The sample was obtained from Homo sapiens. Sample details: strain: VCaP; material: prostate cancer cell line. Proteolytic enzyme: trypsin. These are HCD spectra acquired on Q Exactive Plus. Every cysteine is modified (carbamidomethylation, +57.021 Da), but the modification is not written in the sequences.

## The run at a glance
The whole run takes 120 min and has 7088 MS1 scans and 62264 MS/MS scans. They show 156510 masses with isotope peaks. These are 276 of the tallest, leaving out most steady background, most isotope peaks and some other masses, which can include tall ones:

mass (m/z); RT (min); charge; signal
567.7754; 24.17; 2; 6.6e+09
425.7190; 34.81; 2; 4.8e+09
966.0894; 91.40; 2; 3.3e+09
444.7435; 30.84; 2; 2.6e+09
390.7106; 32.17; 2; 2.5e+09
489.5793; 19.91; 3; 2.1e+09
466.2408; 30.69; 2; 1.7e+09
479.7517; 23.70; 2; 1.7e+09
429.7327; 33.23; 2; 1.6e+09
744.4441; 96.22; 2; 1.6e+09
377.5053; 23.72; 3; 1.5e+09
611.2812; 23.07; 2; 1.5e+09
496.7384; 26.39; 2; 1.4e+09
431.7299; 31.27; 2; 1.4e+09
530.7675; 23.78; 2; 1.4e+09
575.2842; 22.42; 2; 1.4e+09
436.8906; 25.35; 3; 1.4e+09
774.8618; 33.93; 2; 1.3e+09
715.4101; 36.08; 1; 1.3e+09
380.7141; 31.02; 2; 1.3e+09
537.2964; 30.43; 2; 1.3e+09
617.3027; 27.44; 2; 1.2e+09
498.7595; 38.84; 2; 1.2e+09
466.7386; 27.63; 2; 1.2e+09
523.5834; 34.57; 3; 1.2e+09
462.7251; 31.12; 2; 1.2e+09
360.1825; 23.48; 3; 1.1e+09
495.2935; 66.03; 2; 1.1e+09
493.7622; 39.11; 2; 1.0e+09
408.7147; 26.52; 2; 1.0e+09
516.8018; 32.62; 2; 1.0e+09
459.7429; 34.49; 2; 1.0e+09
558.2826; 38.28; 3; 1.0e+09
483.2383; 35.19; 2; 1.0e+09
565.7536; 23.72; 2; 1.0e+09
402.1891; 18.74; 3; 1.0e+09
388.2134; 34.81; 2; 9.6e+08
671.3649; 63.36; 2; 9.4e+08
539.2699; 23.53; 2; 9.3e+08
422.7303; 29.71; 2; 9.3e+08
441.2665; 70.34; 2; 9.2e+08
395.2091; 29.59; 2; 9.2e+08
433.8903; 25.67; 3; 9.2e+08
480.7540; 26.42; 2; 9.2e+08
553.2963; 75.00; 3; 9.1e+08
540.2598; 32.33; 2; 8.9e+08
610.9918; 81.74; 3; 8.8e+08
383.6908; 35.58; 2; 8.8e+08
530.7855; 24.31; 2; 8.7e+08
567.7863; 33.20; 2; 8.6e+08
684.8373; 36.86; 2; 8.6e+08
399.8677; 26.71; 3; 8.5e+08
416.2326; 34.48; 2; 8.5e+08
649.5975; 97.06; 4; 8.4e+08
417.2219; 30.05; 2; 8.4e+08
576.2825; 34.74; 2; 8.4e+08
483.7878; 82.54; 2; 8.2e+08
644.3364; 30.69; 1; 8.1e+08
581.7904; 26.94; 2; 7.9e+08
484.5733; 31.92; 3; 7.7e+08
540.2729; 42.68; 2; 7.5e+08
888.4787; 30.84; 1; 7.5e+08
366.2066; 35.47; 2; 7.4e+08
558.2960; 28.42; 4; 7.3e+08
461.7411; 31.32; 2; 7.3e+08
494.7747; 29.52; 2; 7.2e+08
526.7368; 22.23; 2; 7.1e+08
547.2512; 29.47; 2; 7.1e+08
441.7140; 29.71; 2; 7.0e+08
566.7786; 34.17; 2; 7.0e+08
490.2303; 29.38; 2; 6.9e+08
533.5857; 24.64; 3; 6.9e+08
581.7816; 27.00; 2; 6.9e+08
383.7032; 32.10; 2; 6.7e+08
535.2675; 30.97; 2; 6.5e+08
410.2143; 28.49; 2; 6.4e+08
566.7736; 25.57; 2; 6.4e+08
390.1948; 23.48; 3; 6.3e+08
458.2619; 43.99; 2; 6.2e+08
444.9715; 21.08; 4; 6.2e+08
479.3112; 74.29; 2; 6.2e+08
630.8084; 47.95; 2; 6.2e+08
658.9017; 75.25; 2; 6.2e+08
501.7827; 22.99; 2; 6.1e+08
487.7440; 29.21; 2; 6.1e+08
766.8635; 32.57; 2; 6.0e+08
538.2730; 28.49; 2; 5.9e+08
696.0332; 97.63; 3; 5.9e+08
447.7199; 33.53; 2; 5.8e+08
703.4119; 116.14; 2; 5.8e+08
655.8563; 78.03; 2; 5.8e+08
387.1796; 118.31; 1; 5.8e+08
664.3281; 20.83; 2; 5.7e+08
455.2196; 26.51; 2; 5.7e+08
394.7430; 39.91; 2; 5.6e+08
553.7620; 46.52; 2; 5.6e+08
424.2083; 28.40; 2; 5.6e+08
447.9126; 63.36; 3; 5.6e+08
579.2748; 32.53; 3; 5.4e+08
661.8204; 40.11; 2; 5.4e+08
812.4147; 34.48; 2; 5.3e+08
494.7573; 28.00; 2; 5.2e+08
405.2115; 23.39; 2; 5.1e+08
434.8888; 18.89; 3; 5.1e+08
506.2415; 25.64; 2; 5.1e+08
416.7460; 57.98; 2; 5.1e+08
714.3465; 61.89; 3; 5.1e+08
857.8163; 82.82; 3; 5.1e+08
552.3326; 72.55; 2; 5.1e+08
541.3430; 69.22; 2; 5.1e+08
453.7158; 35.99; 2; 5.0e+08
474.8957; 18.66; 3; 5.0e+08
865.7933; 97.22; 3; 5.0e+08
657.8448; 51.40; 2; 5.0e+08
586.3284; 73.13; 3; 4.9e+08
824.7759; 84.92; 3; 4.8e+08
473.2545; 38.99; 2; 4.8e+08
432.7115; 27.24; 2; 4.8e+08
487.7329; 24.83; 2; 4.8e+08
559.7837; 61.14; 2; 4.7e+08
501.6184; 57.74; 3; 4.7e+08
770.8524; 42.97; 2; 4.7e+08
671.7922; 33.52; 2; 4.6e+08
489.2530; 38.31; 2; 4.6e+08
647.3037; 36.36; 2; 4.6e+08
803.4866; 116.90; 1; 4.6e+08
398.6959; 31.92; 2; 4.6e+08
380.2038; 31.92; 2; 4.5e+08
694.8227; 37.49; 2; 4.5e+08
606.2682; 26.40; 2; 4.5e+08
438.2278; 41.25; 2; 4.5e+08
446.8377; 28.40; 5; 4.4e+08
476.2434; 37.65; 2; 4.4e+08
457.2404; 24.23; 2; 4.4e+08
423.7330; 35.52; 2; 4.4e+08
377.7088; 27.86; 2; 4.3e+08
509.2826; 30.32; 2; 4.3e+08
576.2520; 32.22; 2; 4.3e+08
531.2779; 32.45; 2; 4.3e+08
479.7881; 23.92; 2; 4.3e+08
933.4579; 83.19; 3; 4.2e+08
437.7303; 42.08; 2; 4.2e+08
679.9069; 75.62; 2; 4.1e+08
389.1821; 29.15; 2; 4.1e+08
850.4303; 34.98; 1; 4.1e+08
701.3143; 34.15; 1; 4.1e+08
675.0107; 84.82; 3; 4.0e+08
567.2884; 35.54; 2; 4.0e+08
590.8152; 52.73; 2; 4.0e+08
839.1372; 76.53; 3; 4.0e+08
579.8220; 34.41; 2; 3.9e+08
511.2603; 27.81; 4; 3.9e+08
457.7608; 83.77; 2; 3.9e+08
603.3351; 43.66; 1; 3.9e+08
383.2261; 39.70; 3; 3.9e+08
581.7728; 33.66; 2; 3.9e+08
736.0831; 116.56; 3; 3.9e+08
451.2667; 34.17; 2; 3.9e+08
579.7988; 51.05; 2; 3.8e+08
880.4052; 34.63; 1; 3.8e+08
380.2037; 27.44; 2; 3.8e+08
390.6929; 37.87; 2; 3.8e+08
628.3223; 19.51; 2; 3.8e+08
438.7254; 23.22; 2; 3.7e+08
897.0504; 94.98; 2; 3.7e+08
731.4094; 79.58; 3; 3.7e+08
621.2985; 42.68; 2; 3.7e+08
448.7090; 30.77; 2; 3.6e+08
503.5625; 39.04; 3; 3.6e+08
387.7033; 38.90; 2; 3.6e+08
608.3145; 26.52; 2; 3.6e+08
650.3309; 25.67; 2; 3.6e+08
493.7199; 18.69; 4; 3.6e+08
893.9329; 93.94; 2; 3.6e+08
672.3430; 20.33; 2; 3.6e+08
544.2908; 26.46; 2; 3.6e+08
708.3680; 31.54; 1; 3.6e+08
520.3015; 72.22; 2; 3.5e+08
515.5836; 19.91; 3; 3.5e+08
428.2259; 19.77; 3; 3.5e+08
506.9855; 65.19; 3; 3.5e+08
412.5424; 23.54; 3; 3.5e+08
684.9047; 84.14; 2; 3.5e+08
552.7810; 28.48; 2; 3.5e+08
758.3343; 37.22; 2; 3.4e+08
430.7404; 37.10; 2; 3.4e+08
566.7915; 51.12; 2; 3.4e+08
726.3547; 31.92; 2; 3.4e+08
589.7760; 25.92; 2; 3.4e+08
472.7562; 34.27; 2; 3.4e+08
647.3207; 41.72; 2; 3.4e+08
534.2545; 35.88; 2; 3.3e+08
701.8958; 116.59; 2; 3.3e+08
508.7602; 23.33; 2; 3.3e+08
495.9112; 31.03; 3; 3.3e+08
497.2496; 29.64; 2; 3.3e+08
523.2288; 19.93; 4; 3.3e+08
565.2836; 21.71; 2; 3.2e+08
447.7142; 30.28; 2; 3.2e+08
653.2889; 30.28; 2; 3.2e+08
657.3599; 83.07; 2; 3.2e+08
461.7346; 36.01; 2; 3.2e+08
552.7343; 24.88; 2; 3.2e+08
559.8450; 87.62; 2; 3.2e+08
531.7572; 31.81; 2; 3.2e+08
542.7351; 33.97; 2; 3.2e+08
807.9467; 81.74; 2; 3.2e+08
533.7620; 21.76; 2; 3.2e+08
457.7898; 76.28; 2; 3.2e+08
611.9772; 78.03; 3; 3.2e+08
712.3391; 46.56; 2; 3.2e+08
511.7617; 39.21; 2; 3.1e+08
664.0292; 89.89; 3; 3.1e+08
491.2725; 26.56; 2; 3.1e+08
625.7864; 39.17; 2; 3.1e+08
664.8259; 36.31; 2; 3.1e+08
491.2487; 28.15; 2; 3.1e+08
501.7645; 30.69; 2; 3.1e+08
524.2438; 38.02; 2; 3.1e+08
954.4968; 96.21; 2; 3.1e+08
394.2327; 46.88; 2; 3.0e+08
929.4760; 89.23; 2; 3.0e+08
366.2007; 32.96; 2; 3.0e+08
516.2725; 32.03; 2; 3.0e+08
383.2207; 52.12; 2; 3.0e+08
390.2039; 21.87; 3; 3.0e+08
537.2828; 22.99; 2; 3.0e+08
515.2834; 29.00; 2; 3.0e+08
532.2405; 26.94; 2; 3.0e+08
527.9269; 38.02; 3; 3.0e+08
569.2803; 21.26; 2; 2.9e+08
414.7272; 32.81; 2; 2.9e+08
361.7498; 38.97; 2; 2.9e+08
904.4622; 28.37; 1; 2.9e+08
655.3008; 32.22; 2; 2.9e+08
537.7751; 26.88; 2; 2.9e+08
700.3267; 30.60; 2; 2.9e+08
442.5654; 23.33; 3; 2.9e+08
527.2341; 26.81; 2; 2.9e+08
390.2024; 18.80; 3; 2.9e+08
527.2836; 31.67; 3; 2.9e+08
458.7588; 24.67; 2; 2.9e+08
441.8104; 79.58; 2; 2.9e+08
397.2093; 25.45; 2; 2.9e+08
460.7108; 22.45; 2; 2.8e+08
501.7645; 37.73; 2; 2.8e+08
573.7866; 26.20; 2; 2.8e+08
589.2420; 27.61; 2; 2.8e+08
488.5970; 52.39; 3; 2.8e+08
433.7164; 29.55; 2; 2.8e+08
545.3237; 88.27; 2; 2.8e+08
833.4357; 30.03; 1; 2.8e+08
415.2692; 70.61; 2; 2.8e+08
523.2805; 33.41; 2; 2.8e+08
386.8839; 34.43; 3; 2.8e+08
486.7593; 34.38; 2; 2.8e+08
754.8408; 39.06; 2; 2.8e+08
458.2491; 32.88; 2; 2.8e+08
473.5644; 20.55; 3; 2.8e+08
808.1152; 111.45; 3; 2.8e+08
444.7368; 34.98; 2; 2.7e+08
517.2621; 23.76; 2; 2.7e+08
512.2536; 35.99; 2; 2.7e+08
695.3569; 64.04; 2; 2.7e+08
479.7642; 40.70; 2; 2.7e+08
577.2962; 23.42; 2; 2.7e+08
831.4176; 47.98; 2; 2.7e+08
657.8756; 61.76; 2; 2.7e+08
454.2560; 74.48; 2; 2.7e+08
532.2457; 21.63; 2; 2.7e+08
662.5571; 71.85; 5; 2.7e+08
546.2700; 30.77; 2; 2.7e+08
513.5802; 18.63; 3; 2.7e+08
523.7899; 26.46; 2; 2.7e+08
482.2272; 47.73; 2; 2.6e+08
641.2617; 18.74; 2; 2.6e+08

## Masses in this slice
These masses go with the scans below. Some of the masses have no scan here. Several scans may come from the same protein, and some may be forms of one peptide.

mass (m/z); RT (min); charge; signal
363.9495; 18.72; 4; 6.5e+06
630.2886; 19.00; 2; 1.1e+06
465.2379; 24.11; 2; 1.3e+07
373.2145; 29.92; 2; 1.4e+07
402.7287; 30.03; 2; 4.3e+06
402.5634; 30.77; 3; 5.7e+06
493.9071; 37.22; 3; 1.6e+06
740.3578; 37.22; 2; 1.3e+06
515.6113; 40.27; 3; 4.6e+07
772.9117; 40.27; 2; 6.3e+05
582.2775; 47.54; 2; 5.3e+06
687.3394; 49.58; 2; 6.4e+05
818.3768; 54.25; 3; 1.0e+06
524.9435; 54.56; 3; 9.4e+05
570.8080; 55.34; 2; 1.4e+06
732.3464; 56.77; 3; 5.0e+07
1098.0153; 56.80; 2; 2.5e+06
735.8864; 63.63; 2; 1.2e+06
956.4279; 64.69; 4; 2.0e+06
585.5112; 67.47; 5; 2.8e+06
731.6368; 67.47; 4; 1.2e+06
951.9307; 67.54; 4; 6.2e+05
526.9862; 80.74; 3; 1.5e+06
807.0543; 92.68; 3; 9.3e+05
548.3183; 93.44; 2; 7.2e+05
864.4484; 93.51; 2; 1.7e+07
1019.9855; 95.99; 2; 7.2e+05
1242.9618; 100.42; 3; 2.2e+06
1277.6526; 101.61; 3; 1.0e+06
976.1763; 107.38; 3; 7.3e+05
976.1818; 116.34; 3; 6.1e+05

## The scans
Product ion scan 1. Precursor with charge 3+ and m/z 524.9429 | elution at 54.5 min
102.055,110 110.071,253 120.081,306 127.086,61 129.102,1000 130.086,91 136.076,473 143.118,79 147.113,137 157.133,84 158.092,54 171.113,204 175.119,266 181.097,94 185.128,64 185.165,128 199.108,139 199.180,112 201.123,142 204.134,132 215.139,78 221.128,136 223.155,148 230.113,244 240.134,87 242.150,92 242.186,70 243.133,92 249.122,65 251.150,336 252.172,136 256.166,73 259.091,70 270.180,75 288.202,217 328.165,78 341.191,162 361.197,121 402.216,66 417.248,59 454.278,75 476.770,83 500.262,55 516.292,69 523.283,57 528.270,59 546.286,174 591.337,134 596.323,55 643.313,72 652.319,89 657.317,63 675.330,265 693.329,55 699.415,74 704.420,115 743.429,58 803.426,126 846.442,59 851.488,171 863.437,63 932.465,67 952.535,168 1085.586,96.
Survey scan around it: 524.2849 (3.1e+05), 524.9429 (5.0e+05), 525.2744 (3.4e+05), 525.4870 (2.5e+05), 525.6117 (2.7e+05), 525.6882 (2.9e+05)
Assignment: no confident match

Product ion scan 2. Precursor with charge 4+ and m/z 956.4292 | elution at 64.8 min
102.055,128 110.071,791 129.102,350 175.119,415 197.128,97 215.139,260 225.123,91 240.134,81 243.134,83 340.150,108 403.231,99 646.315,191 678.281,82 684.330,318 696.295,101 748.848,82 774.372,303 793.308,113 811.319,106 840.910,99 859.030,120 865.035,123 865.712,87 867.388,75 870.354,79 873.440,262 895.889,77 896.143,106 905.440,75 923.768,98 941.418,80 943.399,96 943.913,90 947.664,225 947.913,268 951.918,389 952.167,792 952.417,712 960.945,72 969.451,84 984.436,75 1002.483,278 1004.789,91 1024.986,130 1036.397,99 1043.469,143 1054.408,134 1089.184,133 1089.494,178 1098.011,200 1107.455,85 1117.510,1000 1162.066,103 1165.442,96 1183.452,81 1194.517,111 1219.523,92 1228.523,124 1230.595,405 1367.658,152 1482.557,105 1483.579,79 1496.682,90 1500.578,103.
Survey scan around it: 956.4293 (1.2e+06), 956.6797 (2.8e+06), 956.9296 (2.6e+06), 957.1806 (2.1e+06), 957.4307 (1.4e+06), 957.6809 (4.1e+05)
Assignment: ELN(deam)SNHDGADETSEKEQQEAIEHIDEVQNEIDR
Estimated probability: 70%
Lower-ranked matches: ELNSN(deam)HDGADETSEKEQQEAIEHIDEVQNEIDR (prob. 25%)
Too few site-determining ions to place the modification firmly.
Source protein: a variant or close relative of Protein SET (SET, Q01105)
Annotation (first sequence): 1117.510 -> y9, 952.167 -> p-NH3^4, 110.071 -> H immonium, 952.417 -> p-NH3^4 13C, 175.119 -> y1, 1230.595 -> y10, 951.918 -> p-H2O^4, 684.330 -> y11^2, 774.372 -> y6, 1002.483 -> y8, 873.440 -> y7, 215.139 -> a2, 1098.011 -> y18^2, 646.315 -> y5, 1089.494 -> y18-NH3^2, 1367.658 -> y11, 1054.408 -> b10, 1024.986 -> y17-NH3^2, 102.055 -> a1, 1228.523 -> b22^2, 865.035 -> b23^3, 793.308 -> b7-H2O, 340.150 -> b3-H2O, 811.319 -> b7, 896.143 -> y31^4 13C, 1482.557 -> b14-H2O, 1162.066 -> y19^2, 1500.578 -> b14, 696.295 -> b6, 403.231 -> y3, 840.910 -> y14^2, 1036.397 -> b10-H2O, 923.768 -> y23^3, 943.399 -> b17^2, 1165.442 -> b11-H2O, 1219.523 -> b22-H2O^2, 1004.789 -> y26^3, 225.123 -> b2-H2O, 1496.682 -> y12, 1107.455 -> b20^2, 969.451 -> y16^2, 243.134 -> b2, 678.281 -> b6-H2O, 748.848 -> y12^2, 1183.452 -> b11, 870.354 -> b16-H2O^2, 895.889 -> y31^4, 905.440 -> y15^2, 960.945 -> y16-NH3^2

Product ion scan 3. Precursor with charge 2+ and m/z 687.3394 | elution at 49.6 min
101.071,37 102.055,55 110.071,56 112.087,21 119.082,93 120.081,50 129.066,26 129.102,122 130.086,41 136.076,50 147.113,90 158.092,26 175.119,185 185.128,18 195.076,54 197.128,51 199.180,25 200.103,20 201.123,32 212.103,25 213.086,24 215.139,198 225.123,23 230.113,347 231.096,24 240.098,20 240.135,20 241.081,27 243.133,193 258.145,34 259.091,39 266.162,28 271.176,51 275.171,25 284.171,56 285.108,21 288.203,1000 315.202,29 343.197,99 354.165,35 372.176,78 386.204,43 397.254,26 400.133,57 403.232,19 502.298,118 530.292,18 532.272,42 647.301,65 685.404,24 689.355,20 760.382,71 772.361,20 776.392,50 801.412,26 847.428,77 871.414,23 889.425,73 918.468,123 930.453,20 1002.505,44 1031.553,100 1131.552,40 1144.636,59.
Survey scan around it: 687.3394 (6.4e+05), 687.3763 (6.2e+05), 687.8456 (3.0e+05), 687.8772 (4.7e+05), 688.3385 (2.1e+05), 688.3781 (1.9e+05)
Assignment: LEELELDEQQK
Estimated probability: 90%
Source protein: Dual specificity mitogen-activated protein kinase kinase 2 (MAP2K2, P36507)
Annotation: 215.139 -> a2, 243.133 -> b2, 129.102 -> y1-H2O, 147.113 -> y1, 372.176 -> b3, 889.425 -> y7, 760.382 -> y6, 647.301 -> y5, 102.055 -> E immonium, 1002.505 -> y8, 386.204 -> y3-NH3, 532.272 -> y4, 130.086 -> y1-NH3, 1131.552 -> y9, 101.071 -> Q immonium, 354.165 -> b3-H2O, 258.145 -> y2-NH3, 275.171 -> y2, 871.414 -> y7-H2O, 225.123 -> b2-H2O, 403.232 -> y3
Probably co-isolated: GDVTAEEAAGASPAK (2+), giving 315.202 -> y3, 530.292 -> y6, 801.412 -> y9, 930.453 -> y10

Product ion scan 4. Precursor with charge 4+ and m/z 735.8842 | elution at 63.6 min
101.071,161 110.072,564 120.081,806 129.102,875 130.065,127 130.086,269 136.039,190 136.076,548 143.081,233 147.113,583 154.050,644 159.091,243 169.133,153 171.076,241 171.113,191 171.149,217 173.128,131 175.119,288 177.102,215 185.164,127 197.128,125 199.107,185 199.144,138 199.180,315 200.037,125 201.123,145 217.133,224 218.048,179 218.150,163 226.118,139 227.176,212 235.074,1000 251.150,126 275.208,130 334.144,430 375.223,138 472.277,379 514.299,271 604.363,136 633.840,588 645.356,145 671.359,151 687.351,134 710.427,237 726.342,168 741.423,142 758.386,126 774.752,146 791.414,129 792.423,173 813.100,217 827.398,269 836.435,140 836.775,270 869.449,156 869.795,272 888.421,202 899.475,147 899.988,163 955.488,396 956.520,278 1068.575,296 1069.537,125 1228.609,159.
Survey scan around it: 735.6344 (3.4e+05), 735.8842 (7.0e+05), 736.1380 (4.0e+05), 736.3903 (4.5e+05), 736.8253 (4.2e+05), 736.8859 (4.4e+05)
Assignment: SM(ox)VVADSVSHITQ(deam)HLQHQALHSISVAK
Estimated probability: 30%
Lower-ranked matches: SM(ox)VVADSVSHITQHLQ(deam)HQALHSISVAK (prob. 25%); SM(ox)VVADSVSHITQHLQHQ(deam)ALHSISVAK (prob. 25%); SM(ox)VVADSVSHITQHLQHQALHSISVAK at M+1 (prob. 5%)
Source protein: WASH complex subunit 4 (WASHC4, Q2M389)
Annotation (first sequence): 235.074 -> b2, 129.102 -> y1-H2O, 147.113 -> y1, 110.072 -> H immonium, 334.144 -> b3, 1068.575 -> y19^2, 956.520 -> y17^2, 869.795 -> y24^3, 836.775 -> y23^3, 130.086 -> y1-NH3, 171.076 -> b2-CH4SO, 813.100 -> y22^3, 899.988 -> y16^2, 218.150 -> y2, 101.071 -> Q immonium, 774.752 -> y21^3, 201.123 -> y2-NH3, 741.423 -> y7, 604.363 -> y6

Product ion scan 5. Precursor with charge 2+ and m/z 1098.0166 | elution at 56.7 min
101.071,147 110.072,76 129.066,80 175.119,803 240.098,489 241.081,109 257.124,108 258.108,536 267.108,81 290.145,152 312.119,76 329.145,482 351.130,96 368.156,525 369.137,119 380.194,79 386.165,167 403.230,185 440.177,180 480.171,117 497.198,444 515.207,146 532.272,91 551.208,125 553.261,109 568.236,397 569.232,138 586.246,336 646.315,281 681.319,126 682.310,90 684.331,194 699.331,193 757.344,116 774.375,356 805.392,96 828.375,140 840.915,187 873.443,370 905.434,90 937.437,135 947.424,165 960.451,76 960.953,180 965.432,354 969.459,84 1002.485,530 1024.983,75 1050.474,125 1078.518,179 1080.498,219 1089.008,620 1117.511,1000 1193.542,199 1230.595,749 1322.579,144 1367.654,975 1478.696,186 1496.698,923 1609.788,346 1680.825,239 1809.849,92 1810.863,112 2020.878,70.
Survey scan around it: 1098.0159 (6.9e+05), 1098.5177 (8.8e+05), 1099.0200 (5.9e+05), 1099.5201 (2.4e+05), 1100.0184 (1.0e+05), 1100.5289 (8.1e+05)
Assignment: EQQEAIEHIDEVQNEIDR
Estimated probability: 99%
Source protein: Protein SET (SET, Q01105) (or a close relative)
Annotation: 1117.511 -> y9, 1367.654 -> y11, 1496.698 -> y12, 175.119 -> y1, 1230.595 -> y10, 1089.008 -> p-H2O^2, 258.108 -> b2, 1002.485 -> y8, 368.156 -> b3-H2O, 240.098 -> b2-H2O, 329.145 -> int QEA, 497.198 -> b4-H2O, 568.236 -> b5-H2O, 873.443 -> y7, 774.375 -> y6, 965.432 -> b8, 1609.788 -> y13, 586.246 -> b5, 646.315 -> y5, 1680.825 -> y14, 1193.542 -> b10, 684.331 -> y11^2, 699.331 -> b6, 840.915 -> y14^2, 1478.696 -> y12-H2O, 403.230 -> y3, 960.953 -> y16-NH3^2, 1078.518 -> b9, 386.165 -> b3, 947.424 -> b8-H2O, 290.145 -> y2, 101.071 -> Q immonium, 515.207 -> b4, 1322.579 -> b11, 828.375 -> b7, 937.437 -> a8, 681.319 -> b6-H2O, 369.137 -> b3-NH3, 757.344 -> y6-NH3, 1810.863 -> y15 13C, 241.081 -> b2-NH3, 257.124 -> int QQ, 805.392 -> y13^2, 1809.849 -> y15, 532.272 -> y4, 905.434 -> y15^2, 682.310 -> b6-NH3, 969.459 -> y16^2, 267.108 -> int EH, 380.194 -> int IEH, 960.451 -> y16-H2O^2, 110.072 -> H immonium, 1024.983 -> y17-NH3^2

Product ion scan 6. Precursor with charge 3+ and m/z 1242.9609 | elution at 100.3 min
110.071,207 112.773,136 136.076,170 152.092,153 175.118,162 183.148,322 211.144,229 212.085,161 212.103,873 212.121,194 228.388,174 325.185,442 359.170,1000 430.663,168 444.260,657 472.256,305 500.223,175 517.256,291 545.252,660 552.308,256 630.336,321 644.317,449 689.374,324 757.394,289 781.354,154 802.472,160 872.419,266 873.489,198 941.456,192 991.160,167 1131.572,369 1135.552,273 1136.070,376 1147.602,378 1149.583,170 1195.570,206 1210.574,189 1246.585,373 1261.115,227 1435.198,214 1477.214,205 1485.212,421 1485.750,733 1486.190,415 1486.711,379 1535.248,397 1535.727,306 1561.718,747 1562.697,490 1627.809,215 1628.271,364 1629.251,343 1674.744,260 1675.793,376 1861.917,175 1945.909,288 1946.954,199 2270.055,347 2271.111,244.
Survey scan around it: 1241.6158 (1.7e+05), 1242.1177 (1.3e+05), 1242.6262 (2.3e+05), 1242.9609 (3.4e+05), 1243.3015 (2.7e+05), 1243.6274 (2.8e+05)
Assignment: IPNFWVTTFVNHPQVSALLGEEDEEALHYLTR at M+1
Estimated probability: 75%
Lower-ranked matches: IPNFWVTTFVNHPQ(deam)VSALLGEEDEEALHYLTR (prob. 5%)
A deamidated peptide is hard to tell from a heavier isotope of the unmodified one.
Source protein: Protein SET (SET, Q01105), if the peptide is right
Annotation (first sequence): 359.170 -> int PNF, 1561.718 -> y13, 545.252 -> int PNFW, 444.260 -> a4, 644.317 -> int PNFWV, 325.185 -> b3, 1485.212 -> y26^2, 1246.585 -> y10, 1131.572 -> y9, 689.374 -> y5, 183.148 -> a2, 472.256 -> b4, 757.394 -> b6, 1135.552 -> y20^2, 552.308 -> y4, 211.144 -> b2, 1261.115 -> y22^2, 1627.809 -> y28^2, 110.071 -> H immonium, 1195.570 -> y21-NH3^2, 873.489 -> y7, 136.076 -> Y immonium, 175.118 -> y1, 802.472 -> y6, 781.354 -> y13^2

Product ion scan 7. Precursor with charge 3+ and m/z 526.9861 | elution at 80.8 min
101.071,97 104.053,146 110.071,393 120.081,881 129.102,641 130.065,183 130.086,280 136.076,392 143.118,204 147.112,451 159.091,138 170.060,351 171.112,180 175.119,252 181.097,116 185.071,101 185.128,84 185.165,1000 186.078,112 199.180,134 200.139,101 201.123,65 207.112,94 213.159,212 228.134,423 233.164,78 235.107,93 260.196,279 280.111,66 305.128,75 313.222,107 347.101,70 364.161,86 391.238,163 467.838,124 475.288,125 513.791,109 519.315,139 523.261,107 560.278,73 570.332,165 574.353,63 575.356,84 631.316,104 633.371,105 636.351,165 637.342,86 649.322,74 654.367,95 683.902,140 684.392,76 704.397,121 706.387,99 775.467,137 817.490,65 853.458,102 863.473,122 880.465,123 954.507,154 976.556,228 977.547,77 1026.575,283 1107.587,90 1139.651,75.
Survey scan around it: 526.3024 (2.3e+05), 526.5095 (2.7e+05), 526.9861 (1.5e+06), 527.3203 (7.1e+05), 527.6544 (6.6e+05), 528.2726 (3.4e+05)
Assignment: VLGGLLGGHSLAIMLK
Estimated probability: 99%
Source protein: ER degradation-enhancing alpha-mannosidase-like protein 3 (EDEM3, Q9BZQ6)
Annotation: 185.165 -> a2, 129.102 -> y1-H2O, 147.112 -> y1, 228.134 -> int LGG, 110.071 -> H immonium, 1026.575 -> y10, 130.086 -> y1-NH3, 260.196 -> y2, 213.159 -> b2, 570.332 -> y11^2, 391.238 -> y3, 104.053 -> M immonium, 683.902 -> y14^2, 775.467 -> y7, 513.791 -> y10^2, 575.356 -> y5, 1139.651 -> y11

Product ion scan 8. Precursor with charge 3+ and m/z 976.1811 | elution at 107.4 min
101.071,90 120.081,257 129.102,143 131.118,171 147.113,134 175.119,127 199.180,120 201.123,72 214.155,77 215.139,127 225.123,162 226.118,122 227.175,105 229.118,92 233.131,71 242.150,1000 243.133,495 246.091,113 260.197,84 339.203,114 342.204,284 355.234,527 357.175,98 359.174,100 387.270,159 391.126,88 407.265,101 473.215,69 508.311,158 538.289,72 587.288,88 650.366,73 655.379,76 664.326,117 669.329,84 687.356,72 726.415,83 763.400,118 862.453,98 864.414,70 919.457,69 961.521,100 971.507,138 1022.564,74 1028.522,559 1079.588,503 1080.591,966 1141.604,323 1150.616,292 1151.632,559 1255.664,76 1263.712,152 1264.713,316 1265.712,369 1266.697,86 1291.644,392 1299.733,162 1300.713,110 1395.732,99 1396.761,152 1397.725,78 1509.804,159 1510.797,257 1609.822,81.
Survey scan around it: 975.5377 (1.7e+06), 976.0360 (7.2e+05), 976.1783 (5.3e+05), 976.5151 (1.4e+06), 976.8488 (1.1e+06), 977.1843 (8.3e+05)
Assignment: IQLINNMLDKVNEM(ox)IIGGGMAFTFLK
Estimated probability: 98%
Source protein: Phosphoglycerate kinase 1 (PGK1, P00558)
Annotation: 242.150 -> b2, 1028.522 -> y10, 355.234 -> b3, 1265.712 -> b11-H2O 13C, 1141.604 -> y11, 1264.713 -> b11-H2O, 120.081 -> F immonium, 225.123 -> b2-NH3, 508.311 -> y4, 1396.761 -> b12, 129.102 -> y1-H2O, 971.507 -> y9, 147.113 -> y1, 763.400 -> b13^2, 246.091 -> int GGM, 407.265 -> y3, 359.174 -> int NML, 101.071 -> Q immonium, 391.126 -> int NEM(ox), 260.197 -> y2, 726.415 -> y6, 214.155 -> a2, 655.379 -> y5, 473.215 -> int INNM

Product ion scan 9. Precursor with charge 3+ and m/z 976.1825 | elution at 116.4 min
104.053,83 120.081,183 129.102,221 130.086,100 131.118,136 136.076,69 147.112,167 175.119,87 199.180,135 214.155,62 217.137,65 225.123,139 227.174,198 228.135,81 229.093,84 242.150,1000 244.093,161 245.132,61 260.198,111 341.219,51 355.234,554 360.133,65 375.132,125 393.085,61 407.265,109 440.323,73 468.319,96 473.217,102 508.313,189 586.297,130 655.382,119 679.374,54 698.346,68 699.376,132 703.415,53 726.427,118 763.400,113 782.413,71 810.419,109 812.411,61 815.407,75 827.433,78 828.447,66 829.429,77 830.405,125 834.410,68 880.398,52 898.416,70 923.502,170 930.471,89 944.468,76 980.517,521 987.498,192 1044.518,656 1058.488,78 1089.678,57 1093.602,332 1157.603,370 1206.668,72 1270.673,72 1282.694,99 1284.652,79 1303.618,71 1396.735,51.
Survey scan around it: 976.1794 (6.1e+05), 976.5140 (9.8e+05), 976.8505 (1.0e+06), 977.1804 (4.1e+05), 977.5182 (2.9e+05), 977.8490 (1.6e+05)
Same precursor as scan 8, but 9 min later. A modification may sit on another residue here, which would move the fragments between the two sites. The peaks in common include that scan's b3, b13^2, y1, y2, y3, y4, y5 and y6.
Assignment: IQLINNMLDKVNEMIIGGGM(ox)AFTFLK
Estimated probability: 99%
Source protein: Phosphoglycerate kinase 1 (PGK1, P00558)
Annotation: 242.150 -> b2, 1044.518 -> y10, 355.234 -> b3, 980.517 -> y10-CH4SO, 1157.603 -> y11, 1093.602 -> y11-CH4SO, 129.102 -> y1-H2O, 227.174 -> int LI, 987.498 -> y9, 508.313 -> y4, 120.081 -> F immonium, 923.502 -> b8-NH3, 147.112 -> y1, 244.093 -> int NE, 225.123 -> b2-NH3, 199.180 -> int LI-CO, 375.132 -> int NEM, 655.382 -> y5, 726.427 -> y6, 763.400 -> b13^2, 260.198 -> y2, 407.265 -> y3, 810.419 -> b7-NH3, 473.217 -> int INNM, 130.086 -> y1-NH3, 1282.694 -> b11, 468.319 -> b4, 930.471 -> y8, 229.093 -> int NN, 104.053 -> M immonium, 228.135 -> int IN, 827.433 -> b7, 440.323 -> a4, 1270.673 -> y12, 217.137 -> int ML-CO, 360.133 -> int NNM, 214.155 -> a2, 245.132 -> int ML, 679.374 -> b6-NH3, 341.219 -> int LIN

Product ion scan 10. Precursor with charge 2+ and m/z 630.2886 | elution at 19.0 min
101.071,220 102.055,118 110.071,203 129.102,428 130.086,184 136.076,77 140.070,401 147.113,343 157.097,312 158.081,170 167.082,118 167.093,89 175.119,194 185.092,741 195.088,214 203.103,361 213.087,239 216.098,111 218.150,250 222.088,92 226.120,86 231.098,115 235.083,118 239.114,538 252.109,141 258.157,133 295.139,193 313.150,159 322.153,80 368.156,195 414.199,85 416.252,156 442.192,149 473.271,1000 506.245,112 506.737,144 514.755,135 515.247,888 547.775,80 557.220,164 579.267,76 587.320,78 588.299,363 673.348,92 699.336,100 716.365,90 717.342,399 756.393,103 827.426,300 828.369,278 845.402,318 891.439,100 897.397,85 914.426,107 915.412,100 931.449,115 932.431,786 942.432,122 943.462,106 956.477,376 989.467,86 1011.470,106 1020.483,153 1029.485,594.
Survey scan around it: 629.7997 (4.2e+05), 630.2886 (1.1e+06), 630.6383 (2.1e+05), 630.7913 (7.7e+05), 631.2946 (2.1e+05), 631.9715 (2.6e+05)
Assignment: no confident match

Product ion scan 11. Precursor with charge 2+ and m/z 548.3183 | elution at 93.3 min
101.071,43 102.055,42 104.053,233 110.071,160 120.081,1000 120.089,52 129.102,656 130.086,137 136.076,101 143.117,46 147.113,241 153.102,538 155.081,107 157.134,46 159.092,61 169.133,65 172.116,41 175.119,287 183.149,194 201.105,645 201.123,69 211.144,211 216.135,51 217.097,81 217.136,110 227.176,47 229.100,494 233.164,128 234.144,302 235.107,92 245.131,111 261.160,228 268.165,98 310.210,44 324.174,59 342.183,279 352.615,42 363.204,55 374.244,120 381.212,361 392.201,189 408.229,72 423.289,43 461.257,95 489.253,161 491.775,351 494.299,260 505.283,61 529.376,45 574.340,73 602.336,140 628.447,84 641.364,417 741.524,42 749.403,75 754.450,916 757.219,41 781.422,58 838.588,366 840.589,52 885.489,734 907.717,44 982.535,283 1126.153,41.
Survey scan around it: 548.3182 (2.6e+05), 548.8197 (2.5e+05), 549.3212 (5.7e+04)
Assignment: IPMLFLFSK
Estimated probability: 99%
Source protein: ER degradation-enhancing alpha-mannosidase-like protein 3 (EDEM3, Q9BZQ6)
Annotation: 120.081 -> F immonium, 754.450 -> y6, 885.489 -> y7, 129.102 -> y1-H2O, 201.105 -> int PM-CO, 229.100 -> int PM, 641.364 -> y5, 381.212 -> y3, 491.775 -> y8^2, 234.144 -> y2, 982.535 -> y8, 342.183 -> b3, 494.299 -> y4, 147.113 -> y1, 104.053 -> M immonium, 261.160 -> int LF, 211.144 -> b2, 183.149 -> a2, 392.201 -> int MLF, 489.253 -> int PMLF, 602.336 -> b5, 130.086 -> y1-NH3, 233.164 -> int LF-CO, 374.244 -> int LFL, 245.131 -> int ML, 217.136 -> int ML-CO, 235.107 -> int FS, 217.097 -> int FS-H2O, 749.403 -> int PMLFLF, 574.340 -> a5, 408.229 -> int FLF, 505.283 -> int MLFL, 324.174 -> b3-H2O, 363.204 -> y3-H2O, 216.135 -> y2-H2O

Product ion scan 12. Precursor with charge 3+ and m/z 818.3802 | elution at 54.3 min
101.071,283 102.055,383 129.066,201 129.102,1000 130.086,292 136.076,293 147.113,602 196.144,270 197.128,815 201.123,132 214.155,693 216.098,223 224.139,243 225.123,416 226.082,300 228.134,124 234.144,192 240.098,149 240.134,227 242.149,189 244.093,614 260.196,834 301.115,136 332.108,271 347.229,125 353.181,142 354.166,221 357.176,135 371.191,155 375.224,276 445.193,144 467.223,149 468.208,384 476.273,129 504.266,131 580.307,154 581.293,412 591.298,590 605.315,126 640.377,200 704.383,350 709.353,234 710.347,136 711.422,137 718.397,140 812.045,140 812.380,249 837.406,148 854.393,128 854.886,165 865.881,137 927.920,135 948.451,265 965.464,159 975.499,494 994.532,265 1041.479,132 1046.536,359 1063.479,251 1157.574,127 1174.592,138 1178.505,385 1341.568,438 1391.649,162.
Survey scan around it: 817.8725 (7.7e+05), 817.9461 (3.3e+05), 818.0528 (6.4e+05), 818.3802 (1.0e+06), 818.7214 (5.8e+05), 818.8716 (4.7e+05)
Assignment: QLENLEQQKYDDEDISEDIK at M+1
Estimated probability: 90%
Source protein: V-type proton ATPase subunit H (ATP6V1H, Q9UI12)
Annotation: 129.102 -> y1-H2O, 260.196 -> y2, 214.155 -> a2, 244.093 -> int EN, 147.113 -> y1, 591.298 -> y5, 1341.568 -> y11, 225.123 -> b2-NH3, 581.293 -> b5-NH3, 1178.505 -> y10, 468.208 -> b4-NH3, 102.055 -> E immonium, 704.383 -> y6, 226.082 -> int EN-H2O, 136.076 -> Y immonium, 130.086 -> y1-NH3, 101.071 -> a1, 375.224 -> y3, 332.108 -> int SED, 948.451 -> y8, 1063.479 -> y9, 812.380 -> p-NH3^3, 224.139 -> b2-H2O, 709.353 -> b6-H2O, 216.098 -> int EN-CO, 354.166 -> b3-NH3, 242.149 -> b2, 854.886 -> y14-NH3^2, 965.464 -> b8-H2O, 371.191 -> b3, 580.307 -> b5-H2O, 467.223 -> b4-H2O, 837.406 -> b7-H2O, 445.193 -> int EDIS, 353.181 -> b3-H2O, 812.045 -> p-H2O^3, 865.881 -> b14-H2O^2, 357.176 -> int LEN, 927.920 -> y15^2, 201.123 -> int IS, 1041.479 -> y17^2, 504.266 -> y4, 854.393 -> y14-H2O^2, 228.134 -> int NL

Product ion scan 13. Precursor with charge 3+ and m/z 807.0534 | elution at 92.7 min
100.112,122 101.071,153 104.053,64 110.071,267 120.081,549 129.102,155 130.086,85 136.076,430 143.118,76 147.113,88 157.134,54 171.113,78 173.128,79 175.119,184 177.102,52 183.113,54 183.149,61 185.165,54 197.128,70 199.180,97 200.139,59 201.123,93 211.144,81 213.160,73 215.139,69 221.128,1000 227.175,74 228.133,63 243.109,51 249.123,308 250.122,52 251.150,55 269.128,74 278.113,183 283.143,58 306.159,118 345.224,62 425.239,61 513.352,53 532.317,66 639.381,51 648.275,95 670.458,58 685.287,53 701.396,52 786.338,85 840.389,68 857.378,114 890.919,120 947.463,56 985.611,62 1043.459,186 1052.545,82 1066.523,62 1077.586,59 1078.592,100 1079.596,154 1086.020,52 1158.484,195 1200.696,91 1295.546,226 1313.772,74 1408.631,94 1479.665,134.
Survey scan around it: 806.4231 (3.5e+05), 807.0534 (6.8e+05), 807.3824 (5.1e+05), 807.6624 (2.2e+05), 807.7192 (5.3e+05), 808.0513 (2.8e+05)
Assignment: TFYNLTTVALHDWATYSEMR
Estimated probability: 99%
Source protein: WASH complex subunit 4 (WASHC4, Q2M389)
Annotation: 221.128 -> a2, 120.081 -> F immonium, 136.076 -> Y immonium, 249.123 -> b2, 110.071 -> H immonium, 1295.546 -> y10, 1158.484 -> y9, 1043.459 -> y8, 175.119 -> y1, 278.113 -> int YN, 1479.665 -> y12, 890.919 -> y15^2, 306.159 -> y2, 857.378 -> y7, 648.275 -> y10^2, 1408.631 -> y11, 201.123 -> int TV, 786.338 -> y6, 173.128 -> int TV-CO, 171.113 -> int VA, 143.118 -> int VA-CO, 197.128 -> int LT-H2O, 215.139 -> int LT, 840.389 -> y14^2, 104.053 -> M immonium, 228.133 -> int NL, 200.139 -> int NL-CO, 947.463 -> y16^2, 251.150 -> int LH, 183.113 -> int TV-H2O, 685.287 -> y5, 1086.020 -> y18^2

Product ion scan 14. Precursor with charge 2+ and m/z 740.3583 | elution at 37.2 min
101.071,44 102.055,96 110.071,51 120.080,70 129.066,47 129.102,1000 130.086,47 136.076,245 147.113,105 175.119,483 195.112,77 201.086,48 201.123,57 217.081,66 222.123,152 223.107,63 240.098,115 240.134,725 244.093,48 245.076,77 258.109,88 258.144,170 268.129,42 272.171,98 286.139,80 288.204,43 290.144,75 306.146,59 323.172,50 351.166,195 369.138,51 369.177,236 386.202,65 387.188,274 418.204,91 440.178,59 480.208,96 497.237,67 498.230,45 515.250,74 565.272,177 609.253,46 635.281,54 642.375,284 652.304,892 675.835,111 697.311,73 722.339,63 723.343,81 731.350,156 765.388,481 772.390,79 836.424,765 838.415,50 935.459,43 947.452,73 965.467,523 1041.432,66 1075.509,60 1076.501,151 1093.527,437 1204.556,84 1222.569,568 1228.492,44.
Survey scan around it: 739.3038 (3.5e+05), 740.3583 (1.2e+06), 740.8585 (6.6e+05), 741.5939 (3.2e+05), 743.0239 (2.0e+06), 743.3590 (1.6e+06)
Assignment: EKEQEAISFQDR
Estimated probability: 99%
Source protein: Coiled-coil domain-containing protein 91 (CCDC91, Q7Z6B0)
Annotation: 652.304 -> y5, 836.424 -> y7, 240.134 -> b2-H2O, 1222.569 -> y10, 965.467 -> y8, 175.119 -> y1, 765.388 -> y6, 1093.527 -> y9, 387.188 -> b3, 369.177 -> b3-H2O, 565.272 -> y4, 258.144 -> b2, 731.350 -> p-H2O^2, 1076.501 -> y9-NH3, 240.098 -> int EQ-H2O, 675.835 -> y11^2, 102.055 -> a1, 418.204 -> y3, 258.109 -> int EQ, 1204.556 -> y10-H2O, 290.144 -> y2, 515.250 -> b4, 697.311 -> b6-H2O, 947.452 -> y8-H2O, 120.080 -> F immonium, 497.237 -> b4-H2O, 386.202 -> int KEQ, 1075.509 -> y9-H2O, 201.123 -> int IS, 635.281 -> y5-NH3, 244.093 -> int QD, 201.086 -> int EA, 101.071 -> Q immonium

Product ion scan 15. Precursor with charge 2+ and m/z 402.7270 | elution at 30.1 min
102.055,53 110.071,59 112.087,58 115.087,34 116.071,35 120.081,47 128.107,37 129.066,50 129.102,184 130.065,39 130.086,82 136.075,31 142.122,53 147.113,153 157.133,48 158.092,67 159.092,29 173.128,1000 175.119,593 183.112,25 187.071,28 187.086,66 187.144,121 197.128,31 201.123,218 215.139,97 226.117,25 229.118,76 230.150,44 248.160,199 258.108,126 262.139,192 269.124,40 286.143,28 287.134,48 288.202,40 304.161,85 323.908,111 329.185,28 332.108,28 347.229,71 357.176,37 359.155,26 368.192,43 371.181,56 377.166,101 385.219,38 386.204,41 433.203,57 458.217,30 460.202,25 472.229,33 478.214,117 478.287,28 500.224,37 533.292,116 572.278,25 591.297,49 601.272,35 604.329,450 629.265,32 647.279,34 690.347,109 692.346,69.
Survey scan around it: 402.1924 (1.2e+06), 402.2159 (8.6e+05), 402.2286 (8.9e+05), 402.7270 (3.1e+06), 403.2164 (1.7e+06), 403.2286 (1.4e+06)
Assignment: TVQDTLK
Estimated probability: 45%
Lower-ranked matches: ISQETVK (prob. 10%)
More than one peptide fits the precursor and some of the fragments.
Annotation (first sequence): 173.128 -> a2, 604.329 -> y5, 201.123 -> b2, 129.102 -> y1-H2O, 147.113 -> y1, 130.086 -> y1-NH3, 329.185 -> b3, 183.112 -> b2-H2O

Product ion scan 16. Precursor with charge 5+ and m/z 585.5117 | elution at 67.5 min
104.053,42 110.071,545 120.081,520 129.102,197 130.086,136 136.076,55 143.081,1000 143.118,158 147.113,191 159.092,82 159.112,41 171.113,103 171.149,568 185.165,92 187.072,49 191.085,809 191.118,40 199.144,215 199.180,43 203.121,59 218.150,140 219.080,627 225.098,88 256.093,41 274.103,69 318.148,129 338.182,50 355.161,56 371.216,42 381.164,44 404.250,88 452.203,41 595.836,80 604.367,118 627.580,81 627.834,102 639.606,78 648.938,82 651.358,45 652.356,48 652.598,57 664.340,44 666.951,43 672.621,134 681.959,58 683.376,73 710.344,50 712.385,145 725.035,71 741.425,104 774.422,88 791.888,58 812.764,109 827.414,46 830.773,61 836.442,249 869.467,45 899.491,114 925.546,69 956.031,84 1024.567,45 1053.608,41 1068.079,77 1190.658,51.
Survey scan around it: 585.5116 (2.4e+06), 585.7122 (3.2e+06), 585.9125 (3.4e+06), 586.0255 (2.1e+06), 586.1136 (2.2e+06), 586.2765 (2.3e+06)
Assignment: SMVVADSVSHITQHLQHQALHSISVAK
Estimated probability: 99%
Source protein: WASH complex subunit 4 (WASHC4, Q2M389)
Annotation: 191.085 -> a2, 219.080 -> b2, 171.149 -> int VV-CO, 110.071 -> H immonium, 836.442 -> y23^3, 199.144 -> int VV, 129.102 -> y1-H2O, 147.113 -> y1, 143.118 -> int VA-CO, 712.385 -> y19^3, 218.150 -> y2, 130.086 -> y1-NH3, 318.148 -> b3, 604.367 -> y6, 899.491 -> y16^2, 812.764 -> y22^3, 741.425 -> y7, 171.113 -> int VA, 774.422 -> y21^3, 225.098 -> int SH, 404.250 -> y4, 956.031 -> y17^2, 595.836 -> y11^2, 1068.079 -> y19^2, 683.376 -> y18^3, 925.546 -> y9, 274.103 -> int ADS, 1190.658 -> y11, 338.182 -> int SHI, 187.072 -> int AD, 651.358 -> y12-NH3^2, 1024.567 -> y18^2, 869.467 -> y24^3, 371.216 -> y7^2, 104.053 -> M immonium, 159.112 -> y3^2, 1053.608 -> y10, 256.093 -> int ADS-H2O

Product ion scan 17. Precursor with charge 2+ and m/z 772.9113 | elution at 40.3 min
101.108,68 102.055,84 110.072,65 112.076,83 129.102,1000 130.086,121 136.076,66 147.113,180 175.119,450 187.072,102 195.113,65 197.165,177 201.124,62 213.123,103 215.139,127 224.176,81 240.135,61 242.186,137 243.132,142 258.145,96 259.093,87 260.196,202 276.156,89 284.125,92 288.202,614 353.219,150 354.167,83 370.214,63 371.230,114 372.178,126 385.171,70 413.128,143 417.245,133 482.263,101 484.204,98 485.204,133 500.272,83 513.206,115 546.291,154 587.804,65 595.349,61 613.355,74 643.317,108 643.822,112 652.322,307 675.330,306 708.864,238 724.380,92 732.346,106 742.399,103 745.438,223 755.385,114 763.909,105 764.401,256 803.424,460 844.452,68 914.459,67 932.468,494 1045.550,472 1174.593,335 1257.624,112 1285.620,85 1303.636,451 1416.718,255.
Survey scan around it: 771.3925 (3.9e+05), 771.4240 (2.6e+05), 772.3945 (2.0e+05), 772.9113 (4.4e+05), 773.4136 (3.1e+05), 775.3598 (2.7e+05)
Assignment: KLEELEKEEELR
Estimated probability: 99%
Source protein: GTP-binding protein 4 (GTPBP4, Q9BZE4)
Annotation: 288.202 -> y2, 932.468 -> y7, 1045.550 -> y8, 803.424 -> y6, 1303.636 -> y10, 175.119 -> y1, 1174.593 -> y9, 652.322 -> y10^2, 675.330 -> y5, 764.401 -> p-NH3^2, 1416.718 -> y11, 708.864 -> y11^2, 546.291 -> y4, 353.219 -> b3-H2O, 243.132 -> int LE, 242.186 -> b2, 417.245 -> y3, 215.139 -> int LE-CO, 372.178 -> int LEE, 371.230 -> b3, 1257.624 -> b10, 643.822 -> y10-H2O^2 13C, 643.317 -> y10-H2O^2, 763.909 -> p-H2O^2, 742.399 -> b6, 482.263 -> b4-H2O, 258.145 -> int EK, 259.093 -> int EE, 1285.620 -> y10-H2O, 102.055 -> E immonium, 500.272 -> b4, 354.167 -> int LEE-H2O, 224.176 -> b2-H2O, 613.355 -> b5, 101.108 -> a1, 914.459 -> y7-H2O, 587.804 -> y9^2, 240.135 -> int EK-H2O, 595.349 -> b5-H2O

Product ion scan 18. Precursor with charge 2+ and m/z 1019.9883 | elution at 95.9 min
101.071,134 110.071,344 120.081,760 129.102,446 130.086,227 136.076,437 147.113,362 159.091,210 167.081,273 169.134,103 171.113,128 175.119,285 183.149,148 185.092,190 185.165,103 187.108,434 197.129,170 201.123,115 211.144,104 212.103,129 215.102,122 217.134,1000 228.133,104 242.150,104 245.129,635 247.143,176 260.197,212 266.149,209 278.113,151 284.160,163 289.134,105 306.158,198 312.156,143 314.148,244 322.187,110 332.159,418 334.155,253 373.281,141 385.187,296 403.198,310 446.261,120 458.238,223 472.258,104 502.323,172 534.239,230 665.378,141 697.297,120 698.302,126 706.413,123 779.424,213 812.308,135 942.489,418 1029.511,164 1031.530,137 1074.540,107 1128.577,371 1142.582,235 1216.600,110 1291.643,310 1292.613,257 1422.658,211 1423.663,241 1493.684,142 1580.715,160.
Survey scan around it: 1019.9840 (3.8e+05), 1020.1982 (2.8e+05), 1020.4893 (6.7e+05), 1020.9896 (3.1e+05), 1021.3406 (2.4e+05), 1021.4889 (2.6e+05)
Assignment: DVPFSAMYWYNYEILK
Estimated probability: 99%
Source protein: Mitochondrial glutathione transporter SLC25A40 (SLC25A40, Q8TBP6)
Annotation: 120.081 -> F immonium, 129.102 -> y1-H2O, 136.076 -> Y immonium, 187.108 -> a2, 942.489 -> y7, 332.159 -> int PFS, 1128.577 -> y8, 147.113 -> y1, 1291.643 -> y9, 403.198 -> int PFSA, 314.148 -> int PFS-H2O, 1423.663 -> y10 13C, 534.239 -> int PFSAM, 130.086 -> y1-NH3, 779.424 -> y6, 260.197 -> y2, 1422.658 -> y10, 159.091 -> W immonium, 502.323 -> y4, 284.160 -> a3, 1580.715 -> y12, 312.156 -> b3, 1493.684 -> y11, 373.281 -> y3, 665.378 -> y5, 215.102 -> b2, 697.297 -> int PFSAMY

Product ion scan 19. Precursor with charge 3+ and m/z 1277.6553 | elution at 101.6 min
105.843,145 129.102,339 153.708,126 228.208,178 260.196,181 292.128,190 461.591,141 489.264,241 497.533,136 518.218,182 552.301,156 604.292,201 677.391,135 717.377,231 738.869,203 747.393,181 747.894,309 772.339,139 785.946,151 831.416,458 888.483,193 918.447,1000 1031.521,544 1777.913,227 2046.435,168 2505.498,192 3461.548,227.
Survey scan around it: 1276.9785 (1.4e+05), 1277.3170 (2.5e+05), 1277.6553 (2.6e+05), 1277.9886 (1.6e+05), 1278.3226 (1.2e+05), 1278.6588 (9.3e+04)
Assignment: KAAIQTFQNTYQVLAVTFNDTSDQIISGGIDNDIK at M+2
Estimated probability: 85%
Source protein: U5 small nuclear ribonucleoprotein 40 kDa protein (SNRNP40, Q96DI7)
Annotation: 918.447 -> y9, 1031.521 -> y10, 831.416 -> y8, 129.102 -> y1-H2O, 747.894 -> b13^2 13C, 489.264 -> y4, 717.377 -> y6, 738.869 -> b13-NH3^2, 604.292 -> y5, 888.483 -> b8, 292.128 -> int YQ, 747.393 -> b13^2, 260.196 -> y2, 552.301 -> b10^2

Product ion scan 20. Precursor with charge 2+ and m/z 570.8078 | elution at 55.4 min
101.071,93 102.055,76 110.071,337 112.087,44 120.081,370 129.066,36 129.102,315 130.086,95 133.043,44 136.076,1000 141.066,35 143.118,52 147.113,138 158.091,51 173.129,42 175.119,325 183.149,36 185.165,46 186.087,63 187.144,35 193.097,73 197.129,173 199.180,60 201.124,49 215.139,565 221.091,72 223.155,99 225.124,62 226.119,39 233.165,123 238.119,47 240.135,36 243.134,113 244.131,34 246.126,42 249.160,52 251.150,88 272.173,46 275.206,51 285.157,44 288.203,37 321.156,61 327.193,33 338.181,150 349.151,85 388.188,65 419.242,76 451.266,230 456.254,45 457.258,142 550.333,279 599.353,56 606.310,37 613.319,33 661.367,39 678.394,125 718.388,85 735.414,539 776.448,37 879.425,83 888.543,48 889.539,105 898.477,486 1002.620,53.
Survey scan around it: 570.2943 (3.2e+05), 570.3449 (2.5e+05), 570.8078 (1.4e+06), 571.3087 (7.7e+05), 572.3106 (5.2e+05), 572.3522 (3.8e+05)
Assignment: ELYGQVLYR
Estimated probability: 99%
Source protein: Signal recognition particle subunit SRP72 (SRP72, O76094)
Annotation: 136.076 -> Y immonium, 215.139 -> a2, 735.414 -> y6, 898.477 -> y7, 175.119 -> y1, 550.333 -> y4, 451.266 -> y3, 338.181 -> y2, 678.394 -> y5, 243.134 -> b2, 101.071 -> Q immonium, 349.151 -> int YGQ, 718.388 -> y6-NH3, 102.055 -> a1, 193.097 -> int YG-CO, 221.091 -> int YG, 388.188 -> b3-H2O, 186.087 -> int GQ, 225.124 -> b2-H2O, 321.156 -> y2-NH3, 158.091 -> y1-NH3, 112.087 -> R-NH3 immonium, 285.157 -> int GQV, 661.367 -> y5-NH3

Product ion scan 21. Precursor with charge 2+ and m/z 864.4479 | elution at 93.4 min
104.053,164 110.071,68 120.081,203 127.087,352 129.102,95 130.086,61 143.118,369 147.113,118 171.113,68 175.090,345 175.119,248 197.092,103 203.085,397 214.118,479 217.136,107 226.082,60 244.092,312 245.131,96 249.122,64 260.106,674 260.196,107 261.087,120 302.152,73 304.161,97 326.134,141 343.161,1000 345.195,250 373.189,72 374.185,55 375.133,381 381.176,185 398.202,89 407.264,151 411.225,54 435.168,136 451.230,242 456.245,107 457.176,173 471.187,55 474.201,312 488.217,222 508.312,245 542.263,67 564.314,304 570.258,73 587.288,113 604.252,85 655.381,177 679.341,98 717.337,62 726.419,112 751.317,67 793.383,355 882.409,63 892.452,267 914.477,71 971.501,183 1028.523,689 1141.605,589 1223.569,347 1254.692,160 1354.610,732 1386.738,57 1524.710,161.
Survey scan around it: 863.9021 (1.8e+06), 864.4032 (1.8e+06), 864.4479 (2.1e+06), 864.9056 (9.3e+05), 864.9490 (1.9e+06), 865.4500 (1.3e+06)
Compared with scan 8, the neutral mass is about 1198.64 Da lighter. Recurring here: that scan's y2, y3, y4, y5, y6, y9, y10 and y11.
Assignment: VNEMIIGGGMAFTFLK
Estimated probability: 99%
Source protein: Phosphoglycerate kinase 1 (PGK1, P00558)
Annotation: 343.161 -> b3, 1028.523 -> y10, 260.106 -> int GMA, 1141.605 -> y11, 214.118 -> b2, 203.085 -> int MA, 375.133 -> int NEM, 143.118 -> int IG-CO, 175.090 -> int MA-CO, 244.092 -> int NE, 474.201 -> b4, 508.312 -> y4, 488.217 -> int NEMI, 120.081 -> F immonium, 971.501 -> y9, 655.381 -> y5, 457.176 -> b4-NH3, 104.053 -> M immonium, 1254.692 -> y12, 407.264 -> y3, 326.134 -> b3-NH3, 147.113 -> y1, 587.288 -> b5, 726.419 -> y6, 217.136 -> int MI-CO, 260.196 -> y2, 197.092 -> b2-NH3, 245.131 -> int MI, 129.102 -> y1-H2O, 570.258 -> b5-NH3, 914.477 -> y8, 171.113 -> int IG, 249.122 -> int FT, 130.086 -> y1-NH3, 226.082 -> int NE-H2O

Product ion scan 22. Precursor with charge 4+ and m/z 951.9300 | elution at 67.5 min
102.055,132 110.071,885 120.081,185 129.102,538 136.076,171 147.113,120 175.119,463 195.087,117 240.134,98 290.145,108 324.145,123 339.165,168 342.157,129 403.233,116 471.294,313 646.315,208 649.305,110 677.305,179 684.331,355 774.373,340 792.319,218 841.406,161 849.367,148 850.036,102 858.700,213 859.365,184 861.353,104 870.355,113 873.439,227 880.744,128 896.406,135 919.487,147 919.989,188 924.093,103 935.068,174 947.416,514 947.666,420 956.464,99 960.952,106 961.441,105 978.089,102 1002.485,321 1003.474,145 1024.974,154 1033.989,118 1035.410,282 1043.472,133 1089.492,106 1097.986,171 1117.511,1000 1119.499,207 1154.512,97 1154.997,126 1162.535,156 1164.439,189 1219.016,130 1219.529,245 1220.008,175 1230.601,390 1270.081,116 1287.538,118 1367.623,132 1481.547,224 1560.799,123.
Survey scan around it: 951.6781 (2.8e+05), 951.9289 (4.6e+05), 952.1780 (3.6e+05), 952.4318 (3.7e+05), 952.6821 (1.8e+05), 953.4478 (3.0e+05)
Assignment: ELNSNHDGADETSEKEQQ(-nh3)EAIEHIDEVQNEIDR
Estimated probability: 35%
Source protein: a variant or close relative of Protein SET (SET, Q01105), if the peptide is right
Annotation: 1117.511 -> y9, 110.071 -> H immonium, 947.416 -> p-H2O^4, 175.119 -> y1, 947.666 -> p-NH3^4, 1230.601 -> y10, 684.331 -> y11^2, 774.373 -> y6, 1002.485 -> y8, 1035.410 -> b10-H2O, 1219.529 -> b22^2, 873.439 -> y7, 792.319 -> b7-H2O, 646.315 -> y5, 1164.439 -> b11-H2O, 677.305 -> b6-H2O, 935.068 -> b25^3, 339.165 -> b3-H2O, 841.406 -> y21^3, 1024.974 -> y17^2, 1367.623 -> y23-H2O^2, 102.055 -> a1, 1154.997 -> b21^2, 403.233 -> y3, 870.355 -> b16-NH3^2, 290.145 -> y2, 1089.492 -> y18^2, 960.952 -> y16^2, 978.089 -> b26^3

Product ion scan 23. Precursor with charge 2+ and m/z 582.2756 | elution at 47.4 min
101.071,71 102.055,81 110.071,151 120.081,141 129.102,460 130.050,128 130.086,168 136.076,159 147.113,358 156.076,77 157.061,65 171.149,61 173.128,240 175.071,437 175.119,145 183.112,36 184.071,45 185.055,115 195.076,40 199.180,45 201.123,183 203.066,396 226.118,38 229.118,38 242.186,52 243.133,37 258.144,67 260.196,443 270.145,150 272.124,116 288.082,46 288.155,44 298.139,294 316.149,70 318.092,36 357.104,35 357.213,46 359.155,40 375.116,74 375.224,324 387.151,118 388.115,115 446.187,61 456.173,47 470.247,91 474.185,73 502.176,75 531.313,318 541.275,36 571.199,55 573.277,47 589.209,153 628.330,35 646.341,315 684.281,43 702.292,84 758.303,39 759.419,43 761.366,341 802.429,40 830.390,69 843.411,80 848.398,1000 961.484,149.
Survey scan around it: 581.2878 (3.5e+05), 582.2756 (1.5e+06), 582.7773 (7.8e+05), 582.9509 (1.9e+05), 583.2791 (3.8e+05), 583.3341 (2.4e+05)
Assignment: DSLSDDGVDLK
Estimated probability: 99%
Source protein: Tyrosine-protein kinase Lyn (LYN, P07948)
Annotation: 848.398 -> y8, 129.102 -> y1-H2O, 260.196 -> y2, 175.071 -> a2, 203.066 -> b2, 147.113 -> y1, 761.366 -> y7, 375.224 -> y3, 531.313 -> y5, 646.341 -> y6, 298.139 -> b3-H2O, 173.128 -> int SL-CO, 201.123 -> int SL, 130.086 -> y1-NH3, 961.484 -> y9, 387.151 -> int DDGV, 272.124 -> int DGV, 185.055 -> b2-H2O, 375.116 -> int SDDG, 316.149 -> b3, 830.390 -> y8-H2O, 242.186 -> y2-H2O, 357.213 -> y3-H2O, 288.082 -> int DDG, 288.155 -> a3, 229.118 -> int DL, 318.092 -> int SDD, 183.112 -> int SL-H2O, 628.330 -> y6-H2O

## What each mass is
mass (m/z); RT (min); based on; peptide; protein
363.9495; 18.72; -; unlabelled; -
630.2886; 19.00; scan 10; unlabelled; -
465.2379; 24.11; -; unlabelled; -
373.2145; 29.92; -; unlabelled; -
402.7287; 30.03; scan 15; TVQDTLK (only a guess); -
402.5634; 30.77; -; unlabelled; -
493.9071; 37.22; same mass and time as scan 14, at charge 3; EKEQEAISFQDR; CCDC91
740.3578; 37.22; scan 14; EKEQEAISFQDR; CCDC91
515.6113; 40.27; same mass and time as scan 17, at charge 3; KLEELEKEEELR; GTPBP4
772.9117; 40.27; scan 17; KLEELEKEEELR; GTPBP4
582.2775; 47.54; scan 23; DSLSDDGVDLK; LYN
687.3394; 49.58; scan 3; LEELELDEQQK; MAP2K2
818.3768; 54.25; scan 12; QLENLEQQKYDDEDISEDIK at M+1; ATP6V1H
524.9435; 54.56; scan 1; unlabelled; -
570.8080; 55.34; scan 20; ELYGQVLYR; SRP72
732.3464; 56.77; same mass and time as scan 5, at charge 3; EQQEAIEHIDEVQNEIDR; SET (or a close relative)
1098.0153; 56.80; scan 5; EQQEAIEHIDEVQNEIDR; SET (or a close relative)
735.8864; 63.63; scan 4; SM(ox)VVADSVSHITQ(deam)HLQHQALHSISVAK (modification uncertain); WASHC4
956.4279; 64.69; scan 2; ELN(deam)SNHDGADETSEKEQQEAIEHIDEVQNEIDR (site uncertain); a variant or close relative of SET
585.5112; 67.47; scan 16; SMVVADSVSHITQHLQHQALHSISVAK; WASHC4
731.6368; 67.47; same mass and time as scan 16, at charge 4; SMVVADSVSHITQHLQHQALHSISVAK; WASHC4
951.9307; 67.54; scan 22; ELNSNHDGADETSEKEQQ(-nh3)EAIEHIDEVQNEIDR (only a guess); a variant or close relative of SET, if the peptide is right
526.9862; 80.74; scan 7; VLGGLLGGHSLAIMLK; EDEM3
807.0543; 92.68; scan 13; TFYNLTTVALHDWATYSEMR; WASHC4
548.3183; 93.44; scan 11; IPMLFLFSK; EDEM3
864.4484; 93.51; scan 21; VNEMIIGGGMAFTFLK; PGK1
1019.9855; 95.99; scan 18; DVPFSAMYWYNYEILK; SLC25A40
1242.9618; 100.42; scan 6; IPNFWVTTFVNHPQVSALLGEEDEEALHYLTR at M+1 (uncertain); SET, if the peptide is right
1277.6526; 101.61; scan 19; KAAIQTFQNTYQVLAVTFNDTSDQIISGGIDNDIK at M+2; SNRNP40
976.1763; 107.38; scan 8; IQLINNMLDKVNEM(ox)IIGGGMAFTFLK; PGK1
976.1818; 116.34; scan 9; IQLINNMLDKVNEMIIGGGM(ox)AFTFLK; PGK1

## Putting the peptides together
- Scans 2 and 5: 2 peptides of Protein SET (SET, Q01105) or of its close relatives. Scans 6 and 22 may belong here too.
- Scans 4, 13 and 16: 2 peptides of WASH complex subunit 4 (WASHC4, Q2M389). These scans cover residues 494-520 and 736-755 of its 1173 residues.
- Scans 7 and 11: 2 peptides of ER degradation-enhancing alpha-mannosidase-like protein 3 (EDEM3, Q9BZQ6). These scans cover residues 151-166 and 762-770 of its 932 residues.
- Scans 8, 9 and 21: 2 peptides of Phosphoglycerate kinase 1 (PGK1, P00558). These scans cover residues 221-246 of its 417 residues.